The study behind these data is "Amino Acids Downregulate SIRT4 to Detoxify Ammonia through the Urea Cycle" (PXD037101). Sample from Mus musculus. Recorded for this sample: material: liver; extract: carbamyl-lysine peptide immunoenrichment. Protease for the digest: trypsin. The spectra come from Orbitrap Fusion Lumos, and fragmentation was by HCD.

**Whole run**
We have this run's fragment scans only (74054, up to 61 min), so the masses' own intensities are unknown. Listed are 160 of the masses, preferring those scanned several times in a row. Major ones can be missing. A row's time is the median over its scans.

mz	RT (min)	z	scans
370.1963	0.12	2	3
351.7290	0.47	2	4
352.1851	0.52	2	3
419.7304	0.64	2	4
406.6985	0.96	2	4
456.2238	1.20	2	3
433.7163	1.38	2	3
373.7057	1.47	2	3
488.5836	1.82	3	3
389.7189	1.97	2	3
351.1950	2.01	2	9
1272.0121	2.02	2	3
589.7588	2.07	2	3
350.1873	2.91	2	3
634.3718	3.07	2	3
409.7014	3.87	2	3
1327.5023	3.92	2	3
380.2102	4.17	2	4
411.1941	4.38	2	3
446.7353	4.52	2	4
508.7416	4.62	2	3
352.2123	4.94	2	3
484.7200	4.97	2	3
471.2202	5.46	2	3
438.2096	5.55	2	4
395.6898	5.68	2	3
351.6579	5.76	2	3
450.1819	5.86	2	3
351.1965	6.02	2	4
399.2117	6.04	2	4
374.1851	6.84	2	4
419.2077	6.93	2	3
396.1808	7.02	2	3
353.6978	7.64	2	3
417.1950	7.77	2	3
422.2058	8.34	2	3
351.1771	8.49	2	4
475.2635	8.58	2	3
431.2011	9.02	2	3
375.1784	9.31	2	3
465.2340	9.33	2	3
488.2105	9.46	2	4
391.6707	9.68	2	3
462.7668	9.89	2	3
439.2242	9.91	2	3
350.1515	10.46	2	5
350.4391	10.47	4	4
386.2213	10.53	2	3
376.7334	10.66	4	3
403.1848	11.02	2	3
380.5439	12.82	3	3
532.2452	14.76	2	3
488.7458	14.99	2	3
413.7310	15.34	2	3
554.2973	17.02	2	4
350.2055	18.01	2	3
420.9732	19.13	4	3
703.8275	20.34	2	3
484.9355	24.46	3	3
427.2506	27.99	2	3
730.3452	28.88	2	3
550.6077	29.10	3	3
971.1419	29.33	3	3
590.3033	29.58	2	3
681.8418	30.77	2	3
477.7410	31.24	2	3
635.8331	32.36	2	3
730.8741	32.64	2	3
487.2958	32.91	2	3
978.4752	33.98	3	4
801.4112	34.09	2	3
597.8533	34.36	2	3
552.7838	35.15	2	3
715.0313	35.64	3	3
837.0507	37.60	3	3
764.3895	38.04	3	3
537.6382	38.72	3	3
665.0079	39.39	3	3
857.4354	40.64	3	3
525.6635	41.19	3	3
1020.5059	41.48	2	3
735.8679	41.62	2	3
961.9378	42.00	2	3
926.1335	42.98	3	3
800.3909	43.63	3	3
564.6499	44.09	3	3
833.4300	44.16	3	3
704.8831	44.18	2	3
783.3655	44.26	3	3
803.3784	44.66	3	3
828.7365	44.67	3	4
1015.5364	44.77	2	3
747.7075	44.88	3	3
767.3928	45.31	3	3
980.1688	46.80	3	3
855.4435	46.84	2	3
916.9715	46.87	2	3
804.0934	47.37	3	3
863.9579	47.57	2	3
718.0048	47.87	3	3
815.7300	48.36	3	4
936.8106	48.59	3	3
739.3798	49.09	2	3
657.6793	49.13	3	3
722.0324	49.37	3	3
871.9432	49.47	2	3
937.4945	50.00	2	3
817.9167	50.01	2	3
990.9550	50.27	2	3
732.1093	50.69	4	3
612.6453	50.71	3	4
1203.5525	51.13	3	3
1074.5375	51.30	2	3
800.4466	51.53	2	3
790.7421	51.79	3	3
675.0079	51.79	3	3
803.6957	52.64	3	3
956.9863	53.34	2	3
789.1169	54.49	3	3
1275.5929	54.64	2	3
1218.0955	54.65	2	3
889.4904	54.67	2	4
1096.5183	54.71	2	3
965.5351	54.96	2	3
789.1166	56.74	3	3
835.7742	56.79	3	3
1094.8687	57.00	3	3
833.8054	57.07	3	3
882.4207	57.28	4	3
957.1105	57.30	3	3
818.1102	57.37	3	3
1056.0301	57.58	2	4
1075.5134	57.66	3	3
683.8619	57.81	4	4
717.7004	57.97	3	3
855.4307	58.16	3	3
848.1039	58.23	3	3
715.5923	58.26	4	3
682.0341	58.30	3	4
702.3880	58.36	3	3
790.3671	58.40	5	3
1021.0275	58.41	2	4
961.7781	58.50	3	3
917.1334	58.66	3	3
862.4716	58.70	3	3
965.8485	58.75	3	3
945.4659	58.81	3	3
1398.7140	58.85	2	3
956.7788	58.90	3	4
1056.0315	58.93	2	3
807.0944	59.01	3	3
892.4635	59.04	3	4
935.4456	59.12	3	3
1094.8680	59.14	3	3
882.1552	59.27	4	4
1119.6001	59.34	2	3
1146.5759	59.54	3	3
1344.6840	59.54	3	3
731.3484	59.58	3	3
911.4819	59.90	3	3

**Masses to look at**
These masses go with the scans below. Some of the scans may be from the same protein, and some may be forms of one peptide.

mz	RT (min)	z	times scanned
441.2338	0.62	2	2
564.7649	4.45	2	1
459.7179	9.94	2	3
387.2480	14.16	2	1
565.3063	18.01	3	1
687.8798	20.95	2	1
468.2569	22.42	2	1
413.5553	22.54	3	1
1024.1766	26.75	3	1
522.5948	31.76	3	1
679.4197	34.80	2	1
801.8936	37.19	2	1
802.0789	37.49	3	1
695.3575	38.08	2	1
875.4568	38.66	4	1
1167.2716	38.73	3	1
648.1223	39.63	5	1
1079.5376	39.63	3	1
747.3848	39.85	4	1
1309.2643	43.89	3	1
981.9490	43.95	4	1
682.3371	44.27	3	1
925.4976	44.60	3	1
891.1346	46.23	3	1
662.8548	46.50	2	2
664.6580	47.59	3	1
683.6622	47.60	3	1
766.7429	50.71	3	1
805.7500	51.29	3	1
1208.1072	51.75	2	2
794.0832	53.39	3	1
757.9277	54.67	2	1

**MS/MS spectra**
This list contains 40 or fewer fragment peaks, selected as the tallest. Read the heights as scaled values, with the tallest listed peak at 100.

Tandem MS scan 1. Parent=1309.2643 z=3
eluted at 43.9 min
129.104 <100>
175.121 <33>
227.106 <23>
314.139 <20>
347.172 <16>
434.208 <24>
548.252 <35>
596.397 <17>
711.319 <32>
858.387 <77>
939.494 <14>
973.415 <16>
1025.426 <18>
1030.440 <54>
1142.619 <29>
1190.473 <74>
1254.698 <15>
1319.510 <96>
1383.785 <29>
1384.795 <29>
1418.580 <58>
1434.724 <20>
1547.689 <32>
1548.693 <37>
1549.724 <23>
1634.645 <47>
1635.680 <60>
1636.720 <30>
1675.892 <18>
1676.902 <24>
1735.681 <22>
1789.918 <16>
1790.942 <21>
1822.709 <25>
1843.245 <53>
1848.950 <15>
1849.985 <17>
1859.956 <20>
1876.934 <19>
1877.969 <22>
Marked peaks:
175.121 → y1 +R
347.172 → y3 +GD
434.208 → y4 +S
548.252 → y5 +N
711.319 → y6 +Y
858.387 → y7 +F
973.415 → y8 +D
1030.440 → y9 +G
1190.473 → y10 +C[Carbamidomethyl]
1319.510 → y11 +E
1418.580 → y12 +V
1634.645 → y14 +SE
1735.681 → y15 +T
596.397 → b5
1383.785 → b12
1675.892 → b14 +YE
1790.942 → b15 +N[Deamidated]
1877.969 → b16 +S
939.494 → b16^2
1859.956 → b16-H2O
1849.985 → a16
227.106 → internal PE
314.139 → internal SPE
1384.795 → b12 iso1
1676.902 → b14 iso1
Likeliest peptide: IKPTRPLGLFMEYEN[Deamidated]SPESTSEVEC[Carbamidomethyl]GDFYNSGDR - 0.80; or IKPTRPLGLFMEYENSPESTSEVEC[Carbamidomethyl]GDFYNSGDR via the M+1 peak - 0.10
Source protein: Acyl-coenzyme A synthetase ACSM1, mitochondrial (Acsm1, Q91VA0)

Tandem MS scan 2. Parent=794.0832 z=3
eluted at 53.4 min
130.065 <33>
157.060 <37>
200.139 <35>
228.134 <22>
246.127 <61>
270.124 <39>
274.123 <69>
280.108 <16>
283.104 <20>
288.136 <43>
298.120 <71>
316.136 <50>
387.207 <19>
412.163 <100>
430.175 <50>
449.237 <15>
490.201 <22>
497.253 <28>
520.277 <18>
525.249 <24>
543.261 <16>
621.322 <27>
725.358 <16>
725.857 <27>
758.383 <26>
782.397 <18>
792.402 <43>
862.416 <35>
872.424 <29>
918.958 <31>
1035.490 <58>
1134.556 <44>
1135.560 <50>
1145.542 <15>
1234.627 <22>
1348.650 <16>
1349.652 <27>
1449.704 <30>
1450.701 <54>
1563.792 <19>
Marked peaks:
1145.542 → y11
792.402 → y15^2
Likeliest peptide: ENDILVLPLDLADTSSHDIATK - 0.60; or something else - 0.40
Source protein: Dehydrogenase/reductase 7 like 1 (Dhrs7l, A0A140LIS8), if the peptide is right
Probably mixed in: EWNILC[Carbamidomethyl]ITDVVYNHTATNSK, charge 3, m/z 793.39; its peaks: b3 430.175, y4 449.237, y6 621.322, y7 758.383, y8 872.424, y9 1035.490, y10 1134.556, y12 1348.650, y13 1449.704

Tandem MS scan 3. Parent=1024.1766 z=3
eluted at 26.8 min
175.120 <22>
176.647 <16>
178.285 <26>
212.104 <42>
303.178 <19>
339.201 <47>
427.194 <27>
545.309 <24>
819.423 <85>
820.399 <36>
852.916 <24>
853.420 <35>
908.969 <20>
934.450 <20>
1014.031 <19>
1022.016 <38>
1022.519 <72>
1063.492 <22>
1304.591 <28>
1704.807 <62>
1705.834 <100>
Marked peaks:
175.120 → y1 +R
303.178 → y3 +GA
545.309 → y5 +EI
819.423 → y7 +HH
934.450 → y8 +D
1063.492 → y9 +E
852.916 → y15^2
1022.016 → y18^2 +PLQ
212.104 → internal PN
339.201 → internal QPL
427.194 → internal TPNN
853.420 → y15^2 iso1
1022.519 → y18^2 iso1
Likeliest peptide: VTPNNTAEAQPLQPTSDLKEDHHEIGAR via the M+2 peak - 0.85; or something else - 0.15
Source protein: Torsin-1A-interacting protein 2 (Tor1aip2, Q8BYU6)

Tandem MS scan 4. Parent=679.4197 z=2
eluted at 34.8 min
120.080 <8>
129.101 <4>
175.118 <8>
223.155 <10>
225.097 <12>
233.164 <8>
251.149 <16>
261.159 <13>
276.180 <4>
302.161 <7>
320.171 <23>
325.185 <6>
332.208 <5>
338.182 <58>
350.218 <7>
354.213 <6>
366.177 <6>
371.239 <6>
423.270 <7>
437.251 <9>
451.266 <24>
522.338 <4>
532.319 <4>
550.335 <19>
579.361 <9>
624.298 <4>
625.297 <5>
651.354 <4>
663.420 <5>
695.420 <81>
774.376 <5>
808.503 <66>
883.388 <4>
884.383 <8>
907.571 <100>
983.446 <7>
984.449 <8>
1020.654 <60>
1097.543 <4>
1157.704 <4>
Marked peaks:
175.118 → y1 +R
371.239 → y3 +PV
695.420 → y6 +PVQ
808.503 → y7 +L
907.571 → y8 +V
1020.654 → y9 +L
1157.704 → y10 +H
579.361 → y10^2
338.182 → b3 +ISH
451.266 → b4 +L
550.335 → b5 +V
663.420 → b6 +L
354.213 → y3-NH3
320.171 → b3-H2O
532.319 → b5-H2O
423.270 → a4
522.338 → a5
223.155 → internal HL-CO
225.097 → internal SH
251.149 → internal HL
325.185 → internal PVQ
350.218 → internal HLV
437.251 → internal SHLV
Likeliest peptide: ISHLVLPVQPVR - 0.99
Source protein: Torsin-1A-interacting protein 2 (Tor1aip2, Q8BYU6)

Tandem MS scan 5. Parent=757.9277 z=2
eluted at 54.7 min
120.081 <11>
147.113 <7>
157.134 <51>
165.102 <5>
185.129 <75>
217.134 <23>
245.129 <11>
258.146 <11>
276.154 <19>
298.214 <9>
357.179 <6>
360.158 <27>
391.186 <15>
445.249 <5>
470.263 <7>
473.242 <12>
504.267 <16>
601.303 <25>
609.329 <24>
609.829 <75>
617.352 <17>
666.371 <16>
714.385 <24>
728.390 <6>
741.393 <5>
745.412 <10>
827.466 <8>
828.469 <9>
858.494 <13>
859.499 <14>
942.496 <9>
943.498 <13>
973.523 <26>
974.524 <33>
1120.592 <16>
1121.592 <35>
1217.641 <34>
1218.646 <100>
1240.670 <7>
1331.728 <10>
Marked peaks:
147.113 → y1 +K
276.154 → y2 +E
391.186 → y3 +D
504.267 → y4 +I
617.352 → y5 +I
745.412 → y6 +Q
858.494 → y7 +L
973.523 → y8 +D
1120.592 → y9 +F
1217.641 → y10 +P
609.329 → y10^2
185.129 → b2 +AI
298.214 → b3 +L
258.146 → y2-H2O
728.390 → y6-NH3
157.134 → a2
217.134 → internal PF-CO
245.129 → internal PF
357.179 → internal DLQ
360.158 → internal PFD
470.263 → internal DLQI
473.242 → internal LPFD
601.303 → internal PFDLQ
714.385 → internal PFDLQI
120.081 → imm F
859.499 → y7 iso1
Likeliest peptide: AILPFDLQIIDEK - 0.99
Source protein: Acyl-coenzyme A synthetase ACSM1, mitochondrial (Acsm1, Q91VA0)

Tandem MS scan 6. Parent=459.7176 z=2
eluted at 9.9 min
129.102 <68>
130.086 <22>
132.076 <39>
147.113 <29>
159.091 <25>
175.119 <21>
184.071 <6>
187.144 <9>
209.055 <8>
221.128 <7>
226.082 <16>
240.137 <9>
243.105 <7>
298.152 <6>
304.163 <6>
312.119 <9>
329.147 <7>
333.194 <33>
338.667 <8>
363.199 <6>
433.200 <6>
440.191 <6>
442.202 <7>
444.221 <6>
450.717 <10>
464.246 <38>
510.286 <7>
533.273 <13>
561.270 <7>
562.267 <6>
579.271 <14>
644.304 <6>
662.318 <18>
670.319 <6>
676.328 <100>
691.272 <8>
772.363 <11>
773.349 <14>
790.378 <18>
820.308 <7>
Marked peaks:
175.119 → y1 +R
363.199 → y3 +ST
464.246 → y4 +T
579.271 → y5 +D
676.328 → y6 +P
338.667 → y6^2
226.082 → b2-NH3
450.717 → precursor-H2O^2
Likeliest peptide: NQPDTSTR - 0.98
Source protein: FAD-linked sulfhydryl oxidase ALR (Gfer, P56213)

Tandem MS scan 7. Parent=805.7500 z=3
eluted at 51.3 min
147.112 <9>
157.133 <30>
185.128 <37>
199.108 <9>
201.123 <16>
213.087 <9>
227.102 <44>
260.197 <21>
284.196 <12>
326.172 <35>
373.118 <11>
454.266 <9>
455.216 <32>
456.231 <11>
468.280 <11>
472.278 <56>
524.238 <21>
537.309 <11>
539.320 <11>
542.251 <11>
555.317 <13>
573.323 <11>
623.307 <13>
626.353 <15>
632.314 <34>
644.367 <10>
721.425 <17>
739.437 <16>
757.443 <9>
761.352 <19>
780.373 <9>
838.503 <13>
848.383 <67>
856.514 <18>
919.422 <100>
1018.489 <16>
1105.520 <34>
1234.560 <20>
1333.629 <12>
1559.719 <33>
Marked peaks:
147.112 → y1 +K
260.197 → y2 +L
472.278 → y4 +PD
632.314 → y5 +C[Carbamidomethyl]
761.352 → y6 +E
848.383 → y7 +S
919.422 → y8 +A
1018.489 → y9 +V
1105.520 → y10 +S
1234.560 → y11 +E
1333.629 → y12 +V
1559.719 → y14 +PE
780.373 → y14^2
185.128 → b2 +AI
284.196 → b3 +V
644.367 → b7
757.443 → b8 +L
856.514 → b9 +V
454.266 → y4-H2O
468.280 → b5-H2O
539.320 → b6-H2O
626.353 → b7-H2O
739.437 → b8-H2O
838.503 → b9-H2O
157.133 → a2
199.108 → internal PE-CO
201.123 → internal VT
213.087 → internal PD
227.102 → internal PE
326.172 → internal VPE
373.118 → internal C[Carbamidomethyl]PD
455.216 → internal PEVE
Likeliest peptide: AIVTTASLVPEVESVASEC[Carbamidomethyl]PDLK - 0.99
Source protein: Acyl-coenzyme A synthetase ACSM1, mitochondrial (Acsm1, Q91VA0)

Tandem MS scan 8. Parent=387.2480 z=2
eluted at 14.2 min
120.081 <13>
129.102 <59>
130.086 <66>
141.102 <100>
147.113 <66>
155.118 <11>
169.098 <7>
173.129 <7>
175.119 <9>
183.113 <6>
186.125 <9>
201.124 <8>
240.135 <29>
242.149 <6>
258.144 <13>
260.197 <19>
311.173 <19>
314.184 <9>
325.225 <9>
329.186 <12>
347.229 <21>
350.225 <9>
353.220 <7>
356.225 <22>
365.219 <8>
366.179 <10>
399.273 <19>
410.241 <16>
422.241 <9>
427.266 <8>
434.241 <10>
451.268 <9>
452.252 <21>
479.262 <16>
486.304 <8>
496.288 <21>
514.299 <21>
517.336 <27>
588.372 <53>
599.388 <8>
Marked peaks:
147.113 → y1 +K
260.197 → y2 +I
347.229 → y3 +S
517.336 → y5 +VA
427.266 → b4
514.299 → b5 +S
129.102 → y1-H2O
130.086 → y1-NH3
201.124 → y4-NH3^2
240.135 → b2-NH3
410.241 → b4-NH3
496.288 → b5-H2O
399.273 → a4
486.304 → a5
258.144 → internal VAS
Likeliest peptide: KQVASIK - 0.50; or KQVASLK - 0.50
Source protein: Laminin subunit alpha-1 (Lama1, P19137) (or a close relative)

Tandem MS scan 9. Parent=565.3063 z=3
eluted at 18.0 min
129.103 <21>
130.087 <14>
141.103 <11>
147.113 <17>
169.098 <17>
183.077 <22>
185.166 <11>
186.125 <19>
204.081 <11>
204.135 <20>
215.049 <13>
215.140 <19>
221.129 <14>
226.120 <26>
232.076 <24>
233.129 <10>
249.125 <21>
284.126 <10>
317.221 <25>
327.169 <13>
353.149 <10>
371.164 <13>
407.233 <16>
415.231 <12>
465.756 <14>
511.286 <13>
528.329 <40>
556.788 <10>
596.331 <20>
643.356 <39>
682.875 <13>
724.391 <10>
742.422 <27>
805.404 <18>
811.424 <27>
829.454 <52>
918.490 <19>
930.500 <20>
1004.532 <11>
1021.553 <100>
Marked peaks:
147.113 → y1 +K
407.233 → y3 +PY
129.103 → y1-H2O
130.087 → y1-NH3
215.140 → a2
Likeliest peptide: ELQHHVK[Carbamidomethyl]SVTAPYK - 0.25; or something else - 0.75
Source protein: Acyl-coenzyme A synthetase ACSM1, mitochondrial (Acsm1, Q91VA0), if the peptide is right

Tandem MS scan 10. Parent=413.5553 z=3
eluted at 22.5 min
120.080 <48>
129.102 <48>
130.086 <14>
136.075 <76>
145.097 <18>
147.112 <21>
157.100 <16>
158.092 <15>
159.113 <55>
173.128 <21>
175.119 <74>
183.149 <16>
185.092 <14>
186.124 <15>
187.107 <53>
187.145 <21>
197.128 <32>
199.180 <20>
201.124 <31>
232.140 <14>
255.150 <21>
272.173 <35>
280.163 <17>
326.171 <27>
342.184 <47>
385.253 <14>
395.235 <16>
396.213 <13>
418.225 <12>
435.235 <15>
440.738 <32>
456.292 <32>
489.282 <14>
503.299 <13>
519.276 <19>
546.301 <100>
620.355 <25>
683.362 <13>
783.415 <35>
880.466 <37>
Marked peaks:
175.119 → y1 +R
272.173 → y2 +P
435.235 → y3 +Y
620.355 → y4 +K[Carbamidomethyl]
783.415 → y5 +Y
880.466 → y6 +P
440.738 → y6^2
187.107 → b2 +SV
158.092 → y1-NH3
159.113 → a2
173.128 → internal VT-CO
201.124 → internal VT
136.075 → imm Y
Likeliest peptide: SVTAPYK[Carbamidomethyl]YPR - 0.90
Source protein: Acyl-coenzyme A synthetase ACSM1, mitochondrial (Acsm1, Q91VA0) (or a close relative)

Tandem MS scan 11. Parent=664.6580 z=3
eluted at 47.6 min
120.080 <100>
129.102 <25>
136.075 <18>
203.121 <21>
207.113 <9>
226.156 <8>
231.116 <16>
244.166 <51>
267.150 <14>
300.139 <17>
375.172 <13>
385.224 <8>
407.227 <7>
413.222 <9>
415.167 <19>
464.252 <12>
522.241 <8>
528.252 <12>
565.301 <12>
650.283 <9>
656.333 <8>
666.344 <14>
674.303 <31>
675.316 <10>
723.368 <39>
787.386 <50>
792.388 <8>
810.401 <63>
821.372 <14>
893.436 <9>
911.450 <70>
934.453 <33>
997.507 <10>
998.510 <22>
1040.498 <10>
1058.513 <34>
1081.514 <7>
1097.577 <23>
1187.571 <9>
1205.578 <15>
Marked peaks:
244.166 → y2 +PK
407.227 → y3 +Y
464.252 → y4 +G
565.301 → y5 +T
666.344 → y6 +T
723.368 → y7 +G
810.401 → y8 +S
911.450 → y9 +T
1058.513 → y10 +F
1205.578 → y11 +F
375.172 → b3 +MKD
674.303 → b6 +PMA
787.386 → b7 +I
934.453 → b8 +F
1081.514 → b9 +F
129.102 → y1-H2O
226.156 → y2-H2O
792.388 → y8-H2O
893.436 → y9-H2O
1040.498 → y10-H2O
1187.571 → y11-H2O
300.139 → internal PMA
413.222 → internal PMAI
415.167 → internal DPMA
120.080 → imm F
136.075 → imm Y
Likeliest peptide: MKDPMAIFFTSGTTGYPK - 0.99
Source protein: Acyl-coenzyme A synthetase ACSM1, mitochondrial (Acsm1, Q91VA0)

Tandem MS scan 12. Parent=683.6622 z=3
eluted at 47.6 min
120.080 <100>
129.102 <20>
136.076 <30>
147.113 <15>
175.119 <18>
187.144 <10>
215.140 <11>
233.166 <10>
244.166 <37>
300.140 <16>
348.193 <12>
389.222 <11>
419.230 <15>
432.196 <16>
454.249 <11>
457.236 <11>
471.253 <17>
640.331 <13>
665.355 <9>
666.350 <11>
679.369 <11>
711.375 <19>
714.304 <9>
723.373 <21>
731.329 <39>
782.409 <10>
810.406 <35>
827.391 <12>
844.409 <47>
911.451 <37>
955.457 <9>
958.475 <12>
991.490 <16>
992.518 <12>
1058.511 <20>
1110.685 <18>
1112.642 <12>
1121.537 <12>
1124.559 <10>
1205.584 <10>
Marked peaks:
147.113 → y1 +K
244.166 → y2 +P
666.350 → y6
723.373 → y7 +G
810.406 → y8 +S
911.451 → y9 +T
1058.511 → y10 +F
1205.584 → y11 +F
432.196 → b3 +MK[Carbamidomethyl]D
731.329 → b6 +PMA
844.409 → b7 +I
991.490 → b8 +F
129.102 → y1-H2O
389.222 → y3-H2O
300.140 → b2-NH3
714.304 → b6-NH3
827.391 → b7-NH3
1121.537 → b9-NH3
120.080 → imm F
136.076 → imm Y
Likeliest peptide: MK[Carbamidomethyl]DPMAIFFTSGTTGYPK - 0.30; or [Carbamidomethyl]-MKDPMAIFFTSGTTGYPK - 0.05; or something else - 0.65
Source protein: Acyl-coenzyme A synthetase ACSM1, mitochondrial (Acsm1, Q91VA0), if the peptide is right

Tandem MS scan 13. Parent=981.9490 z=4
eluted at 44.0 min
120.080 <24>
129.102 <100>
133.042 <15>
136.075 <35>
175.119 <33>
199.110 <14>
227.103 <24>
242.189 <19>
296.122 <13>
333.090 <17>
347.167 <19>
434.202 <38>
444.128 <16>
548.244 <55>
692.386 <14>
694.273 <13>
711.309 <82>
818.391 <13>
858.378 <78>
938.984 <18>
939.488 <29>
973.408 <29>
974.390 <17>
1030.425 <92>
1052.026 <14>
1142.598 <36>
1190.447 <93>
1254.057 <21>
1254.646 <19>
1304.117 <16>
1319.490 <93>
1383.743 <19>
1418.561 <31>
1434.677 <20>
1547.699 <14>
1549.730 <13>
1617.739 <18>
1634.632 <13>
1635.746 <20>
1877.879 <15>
Marked peaks:
175.119 → y1 +R
347.167 → y3 +GD
434.202 → y4 +S
548.244 → y5 +N
711.309 → y6 +Y
858.378 → y7 +F
973.408 → y8 +D
1030.425 → y9 +G
1190.447 → y10 +C[Carbamidomethyl]
1319.490 → y11 +E
1418.561 → y12 +V
1634.632 → y14 +SE
242.189 → b2 +IK
692.386 → b12^2
938.984 → b16^2
1052.026 → b18^2 +PE
694.273 → y6-NH3
199.110 → internal PT
227.103 → internal PE
120.080 → imm F
133.042 → imm C(cam)
136.075 → imm Y
939.488 → b16^2 iso1
Likeliest peptide: IKPTRPLGLFMEYENSPESTSEVEC[Carbamidomethyl]GDFYNSGDR - 0.90
Source protein: Acyl-coenzyme A synthetase ACSM1, mitochondrial (Acsm1, Q91VA0)

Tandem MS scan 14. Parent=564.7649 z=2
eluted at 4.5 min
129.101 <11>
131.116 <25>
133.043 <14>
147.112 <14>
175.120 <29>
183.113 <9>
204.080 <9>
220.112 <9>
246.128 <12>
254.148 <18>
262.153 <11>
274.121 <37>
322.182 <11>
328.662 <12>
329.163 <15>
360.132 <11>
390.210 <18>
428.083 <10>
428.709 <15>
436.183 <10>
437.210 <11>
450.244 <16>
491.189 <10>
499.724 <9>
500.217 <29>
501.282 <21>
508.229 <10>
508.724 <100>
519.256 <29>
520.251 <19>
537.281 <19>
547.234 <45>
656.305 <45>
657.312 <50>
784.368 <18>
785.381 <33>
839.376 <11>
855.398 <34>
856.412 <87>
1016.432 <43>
Marked peaks:
175.120 → y1 +R
262.153 → y2 +S
390.210 → y3 +Q
519.256 → y4 +E
656.305 → y5 +H
328.662 → y5^2
784.368 → y6 +Q
855.398 → y7 +A
508.229 → y8^2 +C[Carbamidomethyl]
274.121 → b2 +IC[Carbamidomethyl]
246.128 → a2
360.132 → internal C[Carbamidomethyl]AQ
133.043 → imm C(cam)
Likeliest peptide: IC[Carbamidomethyl]AQHEQSR - 0.99
Source protein: Platelet-activating factor acetylhydrolase 2, cytoplasmic (Pafah2, Q8VDG7)

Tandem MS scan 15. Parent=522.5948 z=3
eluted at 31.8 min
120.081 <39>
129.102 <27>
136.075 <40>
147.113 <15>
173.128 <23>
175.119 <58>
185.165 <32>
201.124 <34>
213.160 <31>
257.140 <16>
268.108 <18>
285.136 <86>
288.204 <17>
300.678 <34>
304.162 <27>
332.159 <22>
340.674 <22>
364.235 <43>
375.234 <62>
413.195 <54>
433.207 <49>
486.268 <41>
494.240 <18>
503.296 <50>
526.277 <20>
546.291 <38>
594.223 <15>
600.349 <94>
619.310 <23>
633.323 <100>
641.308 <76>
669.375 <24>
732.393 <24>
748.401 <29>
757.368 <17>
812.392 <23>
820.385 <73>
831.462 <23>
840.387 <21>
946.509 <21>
Marked peaks:
175.119 → y1 +R
288.204 → y2 +I
375.234 → y3 +S
503.296 → y4 +Q
600.349 → y5 +P
300.678 → y5^2
812.392 → y7 +DD[Dehydrated]
285.136 → b2 +FH
413.195 → b3 +Q
526.277 → b4 +L
641.308 → b5 +D
486.268 → y4-NH3
340.674 → y6-NH3^2
257.140 → a2
173.128 → internal SI-CO
201.124 → internal SI
494.240 → internal HQLD
120.081 → imm F
Likeliest peptide: FHQLDIDD[Dehydrated]PQSIR - 0.45; or FHQLDID[Dehydrated]DPQSIR - 0.45
Source protein: Carbonyl reductase [NADPH] 3 (Cbr3, Q8K354)

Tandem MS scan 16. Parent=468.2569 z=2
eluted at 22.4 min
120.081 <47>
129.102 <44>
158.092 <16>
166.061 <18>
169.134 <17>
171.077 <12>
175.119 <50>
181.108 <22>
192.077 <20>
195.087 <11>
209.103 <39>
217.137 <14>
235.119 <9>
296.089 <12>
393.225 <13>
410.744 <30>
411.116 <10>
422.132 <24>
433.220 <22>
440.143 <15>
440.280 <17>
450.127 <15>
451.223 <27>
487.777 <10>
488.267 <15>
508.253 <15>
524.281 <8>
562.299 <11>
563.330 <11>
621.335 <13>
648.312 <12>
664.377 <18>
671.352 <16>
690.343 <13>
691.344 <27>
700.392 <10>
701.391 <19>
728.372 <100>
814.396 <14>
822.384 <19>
Marked peaks:
175.119 → y1 +R
563.330 → y4 +FQL
664.377 → y5 +T
410.744 → y6^2 +R
648.312 → b5
158.092 → y1-NH3
120.081 → imm F
Likeliest peptide: DRTFQLR - 0.99
Source protein: Glycerate kinase (Glyctk, Q8QZY2)

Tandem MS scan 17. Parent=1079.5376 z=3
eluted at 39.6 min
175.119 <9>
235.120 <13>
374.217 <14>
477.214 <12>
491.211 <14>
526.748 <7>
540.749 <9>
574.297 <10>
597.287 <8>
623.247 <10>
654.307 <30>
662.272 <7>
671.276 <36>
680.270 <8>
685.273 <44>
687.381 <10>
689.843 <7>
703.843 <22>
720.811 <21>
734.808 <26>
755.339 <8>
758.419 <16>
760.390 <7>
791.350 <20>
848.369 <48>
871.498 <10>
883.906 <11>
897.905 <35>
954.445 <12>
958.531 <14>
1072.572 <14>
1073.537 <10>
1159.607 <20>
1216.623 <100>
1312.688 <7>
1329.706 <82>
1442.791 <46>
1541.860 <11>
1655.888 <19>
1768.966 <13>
Marked peaks:
175.119 → y1 +R
374.217 → y3 +AQ
574.297 → y5 +AE
687.381 → y6 +L
758.419 → y7 +A
871.498 → y8 +L
958.531 → y9 +S
1072.572 → y10 +N
1159.607 → y11 +S
1216.623 → y12 +G
1329.706 → y13 +I
1442.791 → y14 +I
1541.860 → y15 +V
1655.888 → y16 +N
1768.966 → y17 +L
623.247 → b6
680.270 → b7 +G
685.273 → b13^2
734.808 → b14^2 +V
791.350 → b15^2 +L
848.369 → b16^2 +N
897.905 → b17^2 +V
954.445 → b18^2 +I
1312.688 → y13-NH3
1073.537 → precursor-H2O^3
235.120 → internal PH
Likeliest peptide: ADSDPHGPHTC[Carbamidomethyl]GHVLNVIIGSNSLALAEAQR - 0.99
Source protein: Glycerate kinase (Glyctk, Q8QZY2)

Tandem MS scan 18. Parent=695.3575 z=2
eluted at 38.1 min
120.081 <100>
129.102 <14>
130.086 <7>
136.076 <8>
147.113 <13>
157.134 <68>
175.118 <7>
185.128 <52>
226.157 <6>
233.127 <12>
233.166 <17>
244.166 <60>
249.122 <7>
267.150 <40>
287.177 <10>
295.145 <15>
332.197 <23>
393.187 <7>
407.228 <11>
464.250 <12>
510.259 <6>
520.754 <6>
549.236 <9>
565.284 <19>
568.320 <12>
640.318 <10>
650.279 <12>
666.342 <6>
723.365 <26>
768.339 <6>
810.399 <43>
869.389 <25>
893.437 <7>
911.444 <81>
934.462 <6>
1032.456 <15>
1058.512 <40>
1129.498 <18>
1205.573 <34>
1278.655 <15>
Relative to scan 11, the neutral mass is about 602.25 Da lighter. Recurring here: that scan's y3, y4, y6, y7, y8, y9, y10 and y11. Moved by the same mass: that scan's b7 to 185.128 (b2 here), b8 to 332.197 (b3 here).
Marked peaks:
147.113 → y1 +K
244.166 → y2 +P
407.228 → y3 +Y
464.250 → y4 +G
666.342 → y6 +TT
723.365 → y7 +G
810.399 → y8 +S
911.444 → y9 +T
1058.512 → y10 +F
1205.573 → y11 +F
185.128 → b2 +AI
332.197 → b3 +F
129.102 → y1-H2O
130.086 → y1-NH3
226.157 → y2-H2O
893.437 → y9-H2O
520.754 → y10-H2O^2
157.134 → a2
249.122 → internal FT
267.150 → internal FF-CO
295.145 → internal FF
120.081 → imm F
136.076 → imm Y
Likeliest peptide: AIFFTSGTTGYPK - 0.99
Source protein: Acyl-coenzyme A synthetase ACSM1, mitochondrial (Acsm1, Q91VA0)

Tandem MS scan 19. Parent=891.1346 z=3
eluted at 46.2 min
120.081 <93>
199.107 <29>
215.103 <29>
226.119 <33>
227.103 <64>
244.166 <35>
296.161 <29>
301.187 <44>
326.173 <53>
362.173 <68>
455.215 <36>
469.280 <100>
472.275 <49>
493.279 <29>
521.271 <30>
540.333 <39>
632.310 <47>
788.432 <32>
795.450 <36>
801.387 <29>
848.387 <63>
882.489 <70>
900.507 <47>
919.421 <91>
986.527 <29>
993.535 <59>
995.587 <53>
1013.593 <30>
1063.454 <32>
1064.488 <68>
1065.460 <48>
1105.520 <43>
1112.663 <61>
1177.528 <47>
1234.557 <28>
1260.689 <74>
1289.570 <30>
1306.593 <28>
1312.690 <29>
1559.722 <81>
Marked peaks:
472.275 → y4
632.310 → y5 +C[Carbamidomethyl]
848.387 → y7 +SE
919.421 → y8 +A
1105.520 → y10 +SV
1234.557 → y11 +E
1559.722 → y14 +PEV
900.507 → b9
1013.593 → b10 +L
1112.663 → b11 +V
120.081 → b2-H2O^2
882.489 → b9-H2O
995.587 → b10-H2O
326.173 → internal VPE
455.215 → internal PEVE
Likeliest peptide: AK[Carbamidomethyl]AIVTTASLVPEVESVASEC[Carbamidomethyl]PDLK - 0.40; or something else - 0.60
Source protein: Acyl-coenzyme A synthetase ACSM1, mitochondrial (Acsm1, Q91VA0), if the peptide is right

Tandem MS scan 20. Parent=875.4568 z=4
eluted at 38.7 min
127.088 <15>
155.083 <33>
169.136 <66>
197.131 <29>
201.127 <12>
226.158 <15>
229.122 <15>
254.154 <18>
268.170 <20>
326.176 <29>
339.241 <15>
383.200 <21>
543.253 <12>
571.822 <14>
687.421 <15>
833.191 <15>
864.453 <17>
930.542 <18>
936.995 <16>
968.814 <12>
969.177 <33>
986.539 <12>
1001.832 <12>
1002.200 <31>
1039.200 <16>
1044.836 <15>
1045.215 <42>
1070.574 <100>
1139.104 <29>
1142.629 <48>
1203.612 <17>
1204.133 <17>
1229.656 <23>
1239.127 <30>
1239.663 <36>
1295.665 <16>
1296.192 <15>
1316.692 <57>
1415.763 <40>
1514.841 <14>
Marked peaks:
687.421 → y6
930.542 → y8 +KD
1142.629 → y10 +PD
571.822 → y10^2
1229.656 → y11 +S
1316.692 → y12 +S
1415.763 → y13 +V
1514.841 → y14 +V
936.995 → y18^2
986.539 → y19^2 +V
1070.574 → y21^2 +PA
1139.104 → y22^2 +H
1203.612 → y23^2 +E
1239.127 → y24^2 +A
1295.665 → y25^2 +L
968.814 → y28^3 +ENA
1001.832 → y29^3 +V
268.170 → b3 +IGP
127.088 → internal GP-CO
155.083 → internal GP
169.136 → internal PV-CO
197.131 → internal PV
201.127 → internal VE-CO
229.122 → internal VE
254.154 → internal GPV
326.176 → internal PVE
Likeliest peptide: IGPVEVENALAEHPAVAESAVVSSPDKDRGEVVK - 0.99
Source protein: Acyl-coenzyme A synthetase ACSM1, mitochondrial (Acsm1, Q91VA0)

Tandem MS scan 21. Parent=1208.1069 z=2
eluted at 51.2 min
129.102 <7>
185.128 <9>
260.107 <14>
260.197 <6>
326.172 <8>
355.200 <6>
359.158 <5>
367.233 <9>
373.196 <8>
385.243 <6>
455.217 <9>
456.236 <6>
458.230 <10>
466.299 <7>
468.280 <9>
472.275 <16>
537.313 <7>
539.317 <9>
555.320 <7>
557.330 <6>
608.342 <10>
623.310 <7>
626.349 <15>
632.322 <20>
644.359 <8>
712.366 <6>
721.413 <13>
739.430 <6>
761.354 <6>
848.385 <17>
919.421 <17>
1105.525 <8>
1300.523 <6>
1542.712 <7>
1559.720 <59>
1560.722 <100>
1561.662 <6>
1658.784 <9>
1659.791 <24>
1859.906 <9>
The same neutral mass as scan 7, in a different charge state and at about the same time. Recurring here: scan 7's b7, y2, y4, y6, y7, y8, y10 and y14.
Marked peaks:
260.197 → y2 +LK
472.275 → y4 +PD
761.354 → y6 +EC[Carbamidomethyl]
848.385 → y7 +S
919.421 → y8 +A
1105.525 → y10 +SV
1559.720 → y14
1658.784 → y15 +V
185.128 → b2 +AI
385.243 → b4 +VT
557.330 → b6 +TA
644.359 → b7 +S
129.102 → y1-H2O
1542.712 → y14-NH3
367.233 → b4-H2O
468.280 → b5-H2O
539.317 → b6-H2O
626.349 → b7-H2O
739.430 → b8-H2O
326.172 → internal VPE
455.217 → internal PEVE
1560.722 → y14 iso1
Likeliest peptide: AIVTTASLVPEVESVASEC[Carbamidomethyl]PDLK - 0.90
Source protein: Acyl-coenzyme A synthetase ACSM1, mitochondrial (Acsm1, Q91VA0)

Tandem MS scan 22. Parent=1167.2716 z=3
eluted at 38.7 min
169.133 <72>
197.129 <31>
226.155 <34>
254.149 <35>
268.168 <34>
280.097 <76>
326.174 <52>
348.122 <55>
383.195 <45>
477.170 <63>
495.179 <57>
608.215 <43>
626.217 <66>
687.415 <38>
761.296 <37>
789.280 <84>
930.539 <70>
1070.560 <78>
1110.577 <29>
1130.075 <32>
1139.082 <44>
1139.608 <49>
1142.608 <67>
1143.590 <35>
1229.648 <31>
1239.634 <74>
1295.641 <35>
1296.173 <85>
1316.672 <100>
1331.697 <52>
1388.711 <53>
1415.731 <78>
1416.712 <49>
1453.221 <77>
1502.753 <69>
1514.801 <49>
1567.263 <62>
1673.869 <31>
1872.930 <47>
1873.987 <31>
Marked peaks: none made
Likeliest peptide: no peptide assigned

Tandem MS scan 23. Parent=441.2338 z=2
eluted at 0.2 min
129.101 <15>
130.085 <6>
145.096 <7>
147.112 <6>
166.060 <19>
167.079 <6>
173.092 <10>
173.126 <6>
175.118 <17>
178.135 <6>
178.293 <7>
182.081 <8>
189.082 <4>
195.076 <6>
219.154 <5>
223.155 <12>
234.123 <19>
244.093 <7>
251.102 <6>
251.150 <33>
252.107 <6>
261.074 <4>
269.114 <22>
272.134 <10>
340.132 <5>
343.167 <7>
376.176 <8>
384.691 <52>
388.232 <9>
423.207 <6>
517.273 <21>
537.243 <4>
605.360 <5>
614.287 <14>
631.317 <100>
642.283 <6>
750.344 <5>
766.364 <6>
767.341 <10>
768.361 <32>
Marked peaks:
175.118 → y1 +R
388.232 → y3 +VN
517.273 → y4 +E
631.317 → y5 +N
384.691 → y6^2 +H
251.150 → b2 +LH
272.134 → y2-NH3
614.287 → y5-NH3
376.176 → y6-NH3^2
223.155 → a2
244.093 → internal NE
252.107 → internal HN
Likeliest peptide: LHNEVNR - 0.99
Source protein: FAD-linked sulfhydryl oxidase ALR (Gfer, P56213) (or a close relative)

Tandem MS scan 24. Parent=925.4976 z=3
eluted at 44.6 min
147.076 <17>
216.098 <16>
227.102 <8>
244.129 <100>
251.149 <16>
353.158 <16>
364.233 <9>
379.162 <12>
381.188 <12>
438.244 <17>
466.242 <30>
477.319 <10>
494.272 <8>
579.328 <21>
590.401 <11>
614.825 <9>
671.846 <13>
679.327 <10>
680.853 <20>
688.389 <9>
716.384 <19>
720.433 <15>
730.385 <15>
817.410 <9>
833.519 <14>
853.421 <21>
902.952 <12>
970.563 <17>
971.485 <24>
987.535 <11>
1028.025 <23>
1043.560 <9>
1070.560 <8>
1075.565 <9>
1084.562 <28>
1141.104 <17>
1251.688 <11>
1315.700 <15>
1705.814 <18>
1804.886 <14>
Marked peaks:
147.076 → y1 +Q
244.129 → y2 +P
381.188 → y3 +H
494.272 → y4 +L
720.433 → y6 +LI
833.519 → y7 +L
1315.700 → y11
216.098 → b3 +GGT
353.158 → b4 +H
466.242 → b5 +L
579.328 → b6 +L
716.384 → b7 +H
987.535 → b10 +TGL
680.853 → b14^2
730.385 → b15^2 +V
1705.814 → b17 +MD
853.421 → b17^2
1804.886 → b18 +V
902.952 → b18^2
971.485 → b19^2 +H
1028.025 → b20^2 +L
1084.562 → b21^2 +L
1141.104 → b22^2 +I
227.102 → y2-NH3
1070.560 → b11-H2O
614.825 → b13-H2O^2
671.846 → b14-H2O^2
1075.565 → b21-H2O^2
438.244 → a5
688.389 → a7
251.149 → internal HL
364.233 → internal HLL
477.319 → internal HLLI
Likeliest peptide: GGTHLLHTGLTGTNVMDVHLLILHPQ - 0.99
Source protein: Glycerate kinase (Glyctk, Q8QZY2)

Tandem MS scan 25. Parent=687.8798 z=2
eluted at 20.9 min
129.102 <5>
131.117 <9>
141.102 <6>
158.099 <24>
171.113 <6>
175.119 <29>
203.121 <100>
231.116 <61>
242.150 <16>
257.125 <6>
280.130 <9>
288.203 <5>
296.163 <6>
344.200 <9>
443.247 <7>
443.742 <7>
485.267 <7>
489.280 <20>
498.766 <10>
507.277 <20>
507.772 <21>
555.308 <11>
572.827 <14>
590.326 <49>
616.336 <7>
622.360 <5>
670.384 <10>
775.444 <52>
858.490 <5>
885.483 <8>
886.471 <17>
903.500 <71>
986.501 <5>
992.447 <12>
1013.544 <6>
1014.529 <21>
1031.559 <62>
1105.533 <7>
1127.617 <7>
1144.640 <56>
Marked peaks:
175.119 → y1 +R
288.203 → y2 +L
489.280 → y4 +SN
590.326 → y5 +T
775.444 → y6 +K[Carbamidomethyl]
903.500 → y7 +Q
1031.559 → y8 +Q
1144.640 → y9 +L
572.827 → y9^2
622.360 → y10^2 +V
231.116 → b2 +MV
344.200 → b3 +L
443.742 → b7^2
885.483 → y7-H2O
443.247 → y7-H2O^2
1013.544 → y8-H2O
1014.529 → y8-NH3
507.277 → y8-H2O^2
507.772 → y8-NH3^2
1127.617 → y9-NH3
203.121 → a2
242.150 → internal LQ
257.125 → internal QQ
Likeliest peptide: MVLQQK[Carbamidomethyl]TSNLR - 0.90
Source protein: Acyl-coenzyme A synthetase ACSM1, mitochondrial (Acsm1, Q91VA0)

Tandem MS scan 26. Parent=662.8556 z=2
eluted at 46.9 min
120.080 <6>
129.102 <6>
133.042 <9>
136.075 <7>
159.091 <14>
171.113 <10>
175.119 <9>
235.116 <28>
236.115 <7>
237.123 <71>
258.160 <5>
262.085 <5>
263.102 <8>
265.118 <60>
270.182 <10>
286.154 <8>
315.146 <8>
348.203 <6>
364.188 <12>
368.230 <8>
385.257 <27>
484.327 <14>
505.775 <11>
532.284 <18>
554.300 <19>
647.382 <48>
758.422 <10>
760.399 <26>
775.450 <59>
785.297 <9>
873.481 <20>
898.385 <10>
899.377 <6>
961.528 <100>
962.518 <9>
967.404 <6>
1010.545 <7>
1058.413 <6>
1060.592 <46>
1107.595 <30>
Marked peaks:
175.119 → y1 +R
385.257 → y3 +PI
484.327 → y4 +V
647.382 → y5 +Y
775.450 → y6 +Q
961.528 → y7 +W
1060.592 → y8 +V
265.118 → b2 +TY
364.188 → b3 +V
368.230 → y3-NH3
758.422 → y6-NH3
237.123 → a2
258.160 → internal VW-CO
286.154 → internal VW
315.146 → internal WQ
136.075 → imm Y
159.091 → imm W
Likeliest peptide: TYVWQYVPIR - 0.99
Source protein: Dehydrogenase/reductase 7 like 1 (Dhrs7l, A0A140LIS8)

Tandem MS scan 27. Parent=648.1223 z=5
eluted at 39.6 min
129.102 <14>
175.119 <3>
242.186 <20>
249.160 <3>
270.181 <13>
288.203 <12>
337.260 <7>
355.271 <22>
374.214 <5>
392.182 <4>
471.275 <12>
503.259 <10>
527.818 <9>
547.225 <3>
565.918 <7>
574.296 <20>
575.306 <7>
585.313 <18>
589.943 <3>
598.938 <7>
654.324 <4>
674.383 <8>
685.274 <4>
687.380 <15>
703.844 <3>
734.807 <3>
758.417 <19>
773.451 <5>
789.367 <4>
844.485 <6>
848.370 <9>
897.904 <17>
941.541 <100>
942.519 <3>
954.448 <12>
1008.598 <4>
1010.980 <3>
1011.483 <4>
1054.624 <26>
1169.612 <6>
The same neutral mass as scan 17, at another charge and at about the same time. Shared peaks include that scan's b16^2, b17^2, b18^2, y1, y3, y5, y6 and y7.
Marked peaks:
175.119 → y1 +R
374.214 → y3 +AQ
503.259 → y4 +E
574.296 → y5 +A
687.380 → y6 +L
758.417 → y7 +A
685.274 → b13^2
734.807 → b14^2 +V
848.370 → b16^2 +LN
565.918 → b16^3
897.904 → b17^2 +V
598.938 → b17^3
954.448 → b18^2 +I
1010.980 → b19^2 +I
789.367 → b23^3
1011.483 → b19^2 iso1
Likeliest peptide: ADSDPHGPHTC[Carbamidomethyl]GHVLNVIIGSNSLALAEAQR - 0.90
Source protein: Glycerate kinase (Glyctk, Q8QZY2)

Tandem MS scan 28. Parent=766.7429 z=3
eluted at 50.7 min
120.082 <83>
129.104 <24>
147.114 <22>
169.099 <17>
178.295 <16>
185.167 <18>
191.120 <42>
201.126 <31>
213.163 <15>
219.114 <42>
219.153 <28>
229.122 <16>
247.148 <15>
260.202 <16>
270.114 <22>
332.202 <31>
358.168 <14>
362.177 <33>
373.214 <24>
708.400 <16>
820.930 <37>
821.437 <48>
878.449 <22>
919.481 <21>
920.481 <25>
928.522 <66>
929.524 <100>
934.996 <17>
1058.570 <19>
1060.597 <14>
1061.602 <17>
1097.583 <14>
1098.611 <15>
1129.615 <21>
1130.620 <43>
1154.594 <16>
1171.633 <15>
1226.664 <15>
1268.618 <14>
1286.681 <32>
Marked peaks:
147.114 → y1 +K
260.202 → y2 +I
1154.594 → y9
820.930 → y13^2
219.114 → b2 +AF
332.202 → b3 +I
129.104 → y1-H2O
191.120 → a2
120.082 → imm F
821.437 → y13^2 iso1
Likeliest peptide: AFIVLNPEFLSH[Carbamidomethyl]DQEQLIK - 0.25; or something else - 0.75
Source protein: Acyl-coenzyme A synthetase ACSM1, mitochondrial (Acsm1, Q91VA0), if the peptide is right

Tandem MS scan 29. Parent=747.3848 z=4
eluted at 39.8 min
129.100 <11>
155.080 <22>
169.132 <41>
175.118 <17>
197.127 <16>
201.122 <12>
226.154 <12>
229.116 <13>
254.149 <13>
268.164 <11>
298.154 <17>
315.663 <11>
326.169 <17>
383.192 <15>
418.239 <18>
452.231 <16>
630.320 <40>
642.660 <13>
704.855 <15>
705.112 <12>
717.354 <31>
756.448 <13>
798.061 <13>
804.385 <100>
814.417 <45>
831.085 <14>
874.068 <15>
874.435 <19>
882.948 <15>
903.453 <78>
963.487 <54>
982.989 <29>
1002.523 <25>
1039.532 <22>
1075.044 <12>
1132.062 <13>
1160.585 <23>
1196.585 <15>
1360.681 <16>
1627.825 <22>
Relative to scan 20, the neutral mass is about 512.29 Da lighter. The peaks in common include that scan's b3. Moved by the same mass, divided by the ion's charge: that scan's y11 to 717.354 (y6 here), y12 to 804.385 (y7 here), y21^2 to 814.417 (y16^2 here), y22^2 to 882.948 (y17^2 here), y24^2 to 982.989 (y19^2 here).
Marked peaks:
175.118 → y1 +R
418.239 → y3 +KD
630.320 → y5 +PD
315.663 → y5^2
717.354 → y6 +S
804.385 → y7 +S
903.453 → y8 +V
452.231 → y8^2
1002.523 → y9 +V
1160.585 → y11 +SA
1360.681 → y13 +AE
1627.825 → y16 +PAV
814.417 → y16^2
882.948 → y17^2 +H
982.989 → y19^2 +AE
1039.532 → y20^2 +L
1075.044 → y21^2 +A
1132.062 → y22^2 +N
1196.585 → y23^2 +E
798.061 → y23^3
831.085 → y24^3 +V
704.855 → y27^4 +PVE
268.164 → b3 +IGP
874.435 → y17-NH3^2
155.080 → internal GP
169.132 → internal PV-CO
197.127 → internal PV
201.122 → internal VE-CO
229.116 → internal VE
254.149 → internal GPV
326.169 → internal PVE
383.192 → internal GPVE
705.112 → y27^4 iso1
Likeliest peptide: IGPVEVENALAEHPAVAESAVVSSPDKDR - 0.99
Source protein: Acyl-coenzyme A synthetase ACSM1, mitochondrial (Acsm1, Q91VA0)

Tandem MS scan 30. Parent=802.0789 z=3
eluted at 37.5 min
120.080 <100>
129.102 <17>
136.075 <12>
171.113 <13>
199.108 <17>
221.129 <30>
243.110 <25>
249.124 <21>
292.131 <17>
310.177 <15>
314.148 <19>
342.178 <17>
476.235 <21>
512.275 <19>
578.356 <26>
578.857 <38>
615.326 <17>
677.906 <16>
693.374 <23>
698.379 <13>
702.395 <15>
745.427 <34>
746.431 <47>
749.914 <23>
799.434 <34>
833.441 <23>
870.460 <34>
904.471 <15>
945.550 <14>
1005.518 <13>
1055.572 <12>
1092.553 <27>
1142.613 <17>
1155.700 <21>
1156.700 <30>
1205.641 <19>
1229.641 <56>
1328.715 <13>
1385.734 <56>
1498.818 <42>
Marked peaks:
702.395 → y6
833.441 → y7 +M
904.471 → y8 +A
1005.518 → y9 +T
1092.553 → y10 +S
1205.641 → y11 +L
476.235 → b9-H2O^2
136.075 → imm Y
Likeliest peptide: QAEVLGYHAMVLSTAMQGDVKR - 0.90
Source protein: Glycerate kinase (Glyctk, Q8QZY2)

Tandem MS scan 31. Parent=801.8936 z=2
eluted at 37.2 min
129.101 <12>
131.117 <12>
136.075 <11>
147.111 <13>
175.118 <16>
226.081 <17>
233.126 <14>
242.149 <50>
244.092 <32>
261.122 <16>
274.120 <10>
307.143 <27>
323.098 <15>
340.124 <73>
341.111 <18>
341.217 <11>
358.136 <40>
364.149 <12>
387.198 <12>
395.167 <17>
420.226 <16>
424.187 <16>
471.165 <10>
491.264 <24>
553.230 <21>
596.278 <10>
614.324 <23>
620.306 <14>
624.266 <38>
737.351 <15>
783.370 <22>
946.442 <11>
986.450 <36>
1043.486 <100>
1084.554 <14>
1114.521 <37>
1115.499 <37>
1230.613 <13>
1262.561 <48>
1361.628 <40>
Marked peaks:
175.118 → y1 +R
387.198 → y3 +PD
614.324 → y5 +NL
986.450 → y9
1115.499 → y10 +E
1262.561 → y11 +F
1361.628 → y12 +V
242.149 → b2 +IQ
341.217 → b3 +V
Likeliest peptide: IQVFEGAEDNLPDR - 0.99
Source protein: a variant or close relative of Glycerate kinase (Glyctk, Q8QZY2)
Probably mixed in: ENNMAPYYEALC[Carbamidomethyl]K, charge 2, m/z 801.85; its peaks: y1 147.111, b2 244.092, y2 307.143, b3 358.136, y3 420.226, y4 491.264, y5 620.306, y6 783.370, y8 1043.486, y9 1114.521

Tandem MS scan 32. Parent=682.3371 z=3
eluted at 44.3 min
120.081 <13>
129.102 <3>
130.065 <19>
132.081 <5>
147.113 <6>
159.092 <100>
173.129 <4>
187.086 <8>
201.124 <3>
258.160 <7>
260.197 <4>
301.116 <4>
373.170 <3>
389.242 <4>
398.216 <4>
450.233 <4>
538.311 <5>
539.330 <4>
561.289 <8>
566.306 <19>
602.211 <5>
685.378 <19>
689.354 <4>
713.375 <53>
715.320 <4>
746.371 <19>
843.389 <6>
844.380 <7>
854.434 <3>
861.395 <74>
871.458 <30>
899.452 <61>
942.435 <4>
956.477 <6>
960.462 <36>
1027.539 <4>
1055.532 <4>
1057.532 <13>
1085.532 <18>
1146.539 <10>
Marked peaks:
147.113 → y1 +K
260.197 → y2 +I
389.242 → y3 +E
561.289 → y5 +GD
689.354 → y6 +Q
746.371 → y7 +G
861.395 → y8 +N[Deamidated]
960.462 → y9 +V
1146.539 → y10 +W
398.216 → b4
566.306 → b6 +PA
713.375 → b7 +F
899.452 → b8 +W
450.233 → b8^2
1085.532 → b9 +W
129.102 → y1-H2O
843.389 → y8-H2O
844.380 → y8-NH3
538.311 → a6
685.378 → a7
871.458 → a8
301.116 → internal N[Deamidated]GQ
373.170 → internal WW
120.081 → imm F
159.092 → imm W
Likeliest peptide: RGPSPAFWWVN[Deamidated]GQGDEIK - 0.99
Source protein: Acyl-coenzyme A synthetase ACSM1, mitochondrial (Acsm1, Q91VA0)

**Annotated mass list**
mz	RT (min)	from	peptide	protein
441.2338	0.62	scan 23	LHNEVNR	Gfer (or a close relative)
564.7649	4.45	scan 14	IC[Carbamidomethyl]AQHEQSR	Pafah2
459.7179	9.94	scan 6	NQPDTSTR	Gfer
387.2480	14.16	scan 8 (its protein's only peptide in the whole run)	KQVASIK (I or L uncertain)	Lama1 (or a close relative) (rests on one peptide)
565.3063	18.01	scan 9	ELQHHVK[Carbamidomethyl]SVTAPYK (only a guess)	Acsm1, if the peptide is right
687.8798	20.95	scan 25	MVLQQK[Carbamidomethyl]TSNLR	Acsm1
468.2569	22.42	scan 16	DRTFQLR	Glyctk
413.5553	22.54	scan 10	SVTAPYK[Carbamidomethyl]YPR	Acsm1 (or a close relative)
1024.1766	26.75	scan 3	VTPNNTAEAQPLQPTSDLKEDHHEIGAR via the M+2 peak	Tor1aip2
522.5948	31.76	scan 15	FHQLDIDD[Dehydrated]PQSIR (site uncertain)	Cbr3
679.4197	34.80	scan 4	ISHLVLPVQPVR	Tor1aip2
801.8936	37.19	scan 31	IQVFEGAEDNLPDR	a variant or close relative of Glyctk
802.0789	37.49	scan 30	QAEVLGYHAMVLSTAMQGDVKR	Glyctk
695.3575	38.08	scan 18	AIFFTSGTTGYPK	Acsm1
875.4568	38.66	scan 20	IGPVEVENALAEHPAVAESAVVSSPDKDRGEVVK	Acsm1
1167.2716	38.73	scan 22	unlabelled	-
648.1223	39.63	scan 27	ADSDPHGPHTC[Carbamidomethyl]GHVLNVIIGSNSLALAEAQR	Glyctk
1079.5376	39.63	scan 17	ADSDPHGPHTC[Carbamidomethyl]GHVLNVIIGSNSLALAEAQR	Glyctk
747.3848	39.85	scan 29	IGPVEVENALAEHPAVAESAVVSSPDKDR	Acsm1
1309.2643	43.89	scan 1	IKPTRPLGLFMEYEN[Deamidated]SPESTSEVEC[Carbamidomethyl]GDFYNSGDR (uncertain)	Acsm1
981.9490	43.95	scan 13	IKPTRPLGLFMEYENSPESTSEVEC[Carbamidomethyl]GDFYNSGDR	Acsm1
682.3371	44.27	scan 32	RGPSPAFWWVN[Deamidated]GQGDEIK	Acsm1
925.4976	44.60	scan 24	GGTHLLHTGLTGTNVMDVHLLILHPQ	Glyctk
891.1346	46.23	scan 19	AK[Carbamidomethyl]AIVTTASLVPEVESVASEC[Carbamidomethyl]PDLK (only a guess)	Acsm1, if the peptide is right
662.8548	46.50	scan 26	TYVWQYVPIR	Dhrs7l
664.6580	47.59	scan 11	MKDPMAIFFTSGTTGYPK	Acsm1
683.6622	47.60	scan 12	MK[Carbamidomethyl]DPMAIFFTSGTTGYPK (only a guess)	Acsm1, if the peptide is right
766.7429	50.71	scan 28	AFIVLNPEFLSH[Carbamidomethyl]DQEQLIK (only a guess)	Acsm1, if the peptide is right
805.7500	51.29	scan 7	AIVTTASLVPEVESVASEC[Carbamidomethyl]PDLK	Acsm1
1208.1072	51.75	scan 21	AIVTTASLVPEVESVASEC[Carbamidomethyl]PDLK	Acsm1
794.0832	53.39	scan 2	ENDILVLPLDLADTSSHDIATK (uncertain)	Dhrs7l, if the peptide is right
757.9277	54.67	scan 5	AILPFDLQIIDEK	Acsm1

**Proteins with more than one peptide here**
- Scans 1, 5, 7, 10, 11, 13, 18, 20, 21, 25, 29 and 32: 10 peptides of Acyl-coenzyme A synthetase ACSM1, mitochondrial (Acsm1, Q91VA0). These scans cover residues 64-81, 157-179, 213-230, 319-329, 388-400, 416-449, 475-508 and 535-544 of its 573 residues. 1 of the peptides could also come from a close relative. Scans 9, 12, 19 and 28 may belong here too.
- Scans 3 and 4: 2 peptides of Torsin-1A-interacting protein 2 (Tor1aip2, Q8BYU6). These scans cover residues 43-70 and 482-493 of its 502 residues.
- Scans 6 and 23: 2 peptides of FAD-linked sulfhydryl oxidase ALR (Gfer, P56213). These scans cover residues 149-156 and 166-172 of its 198 residues. 1 of the peptides could also come from a close relative.
- Scans 16, 17, 24, 27, 30 and 31: 5 peptides of Glycerate kinase (Glyctk, Q8QZY2) or of its close relatives.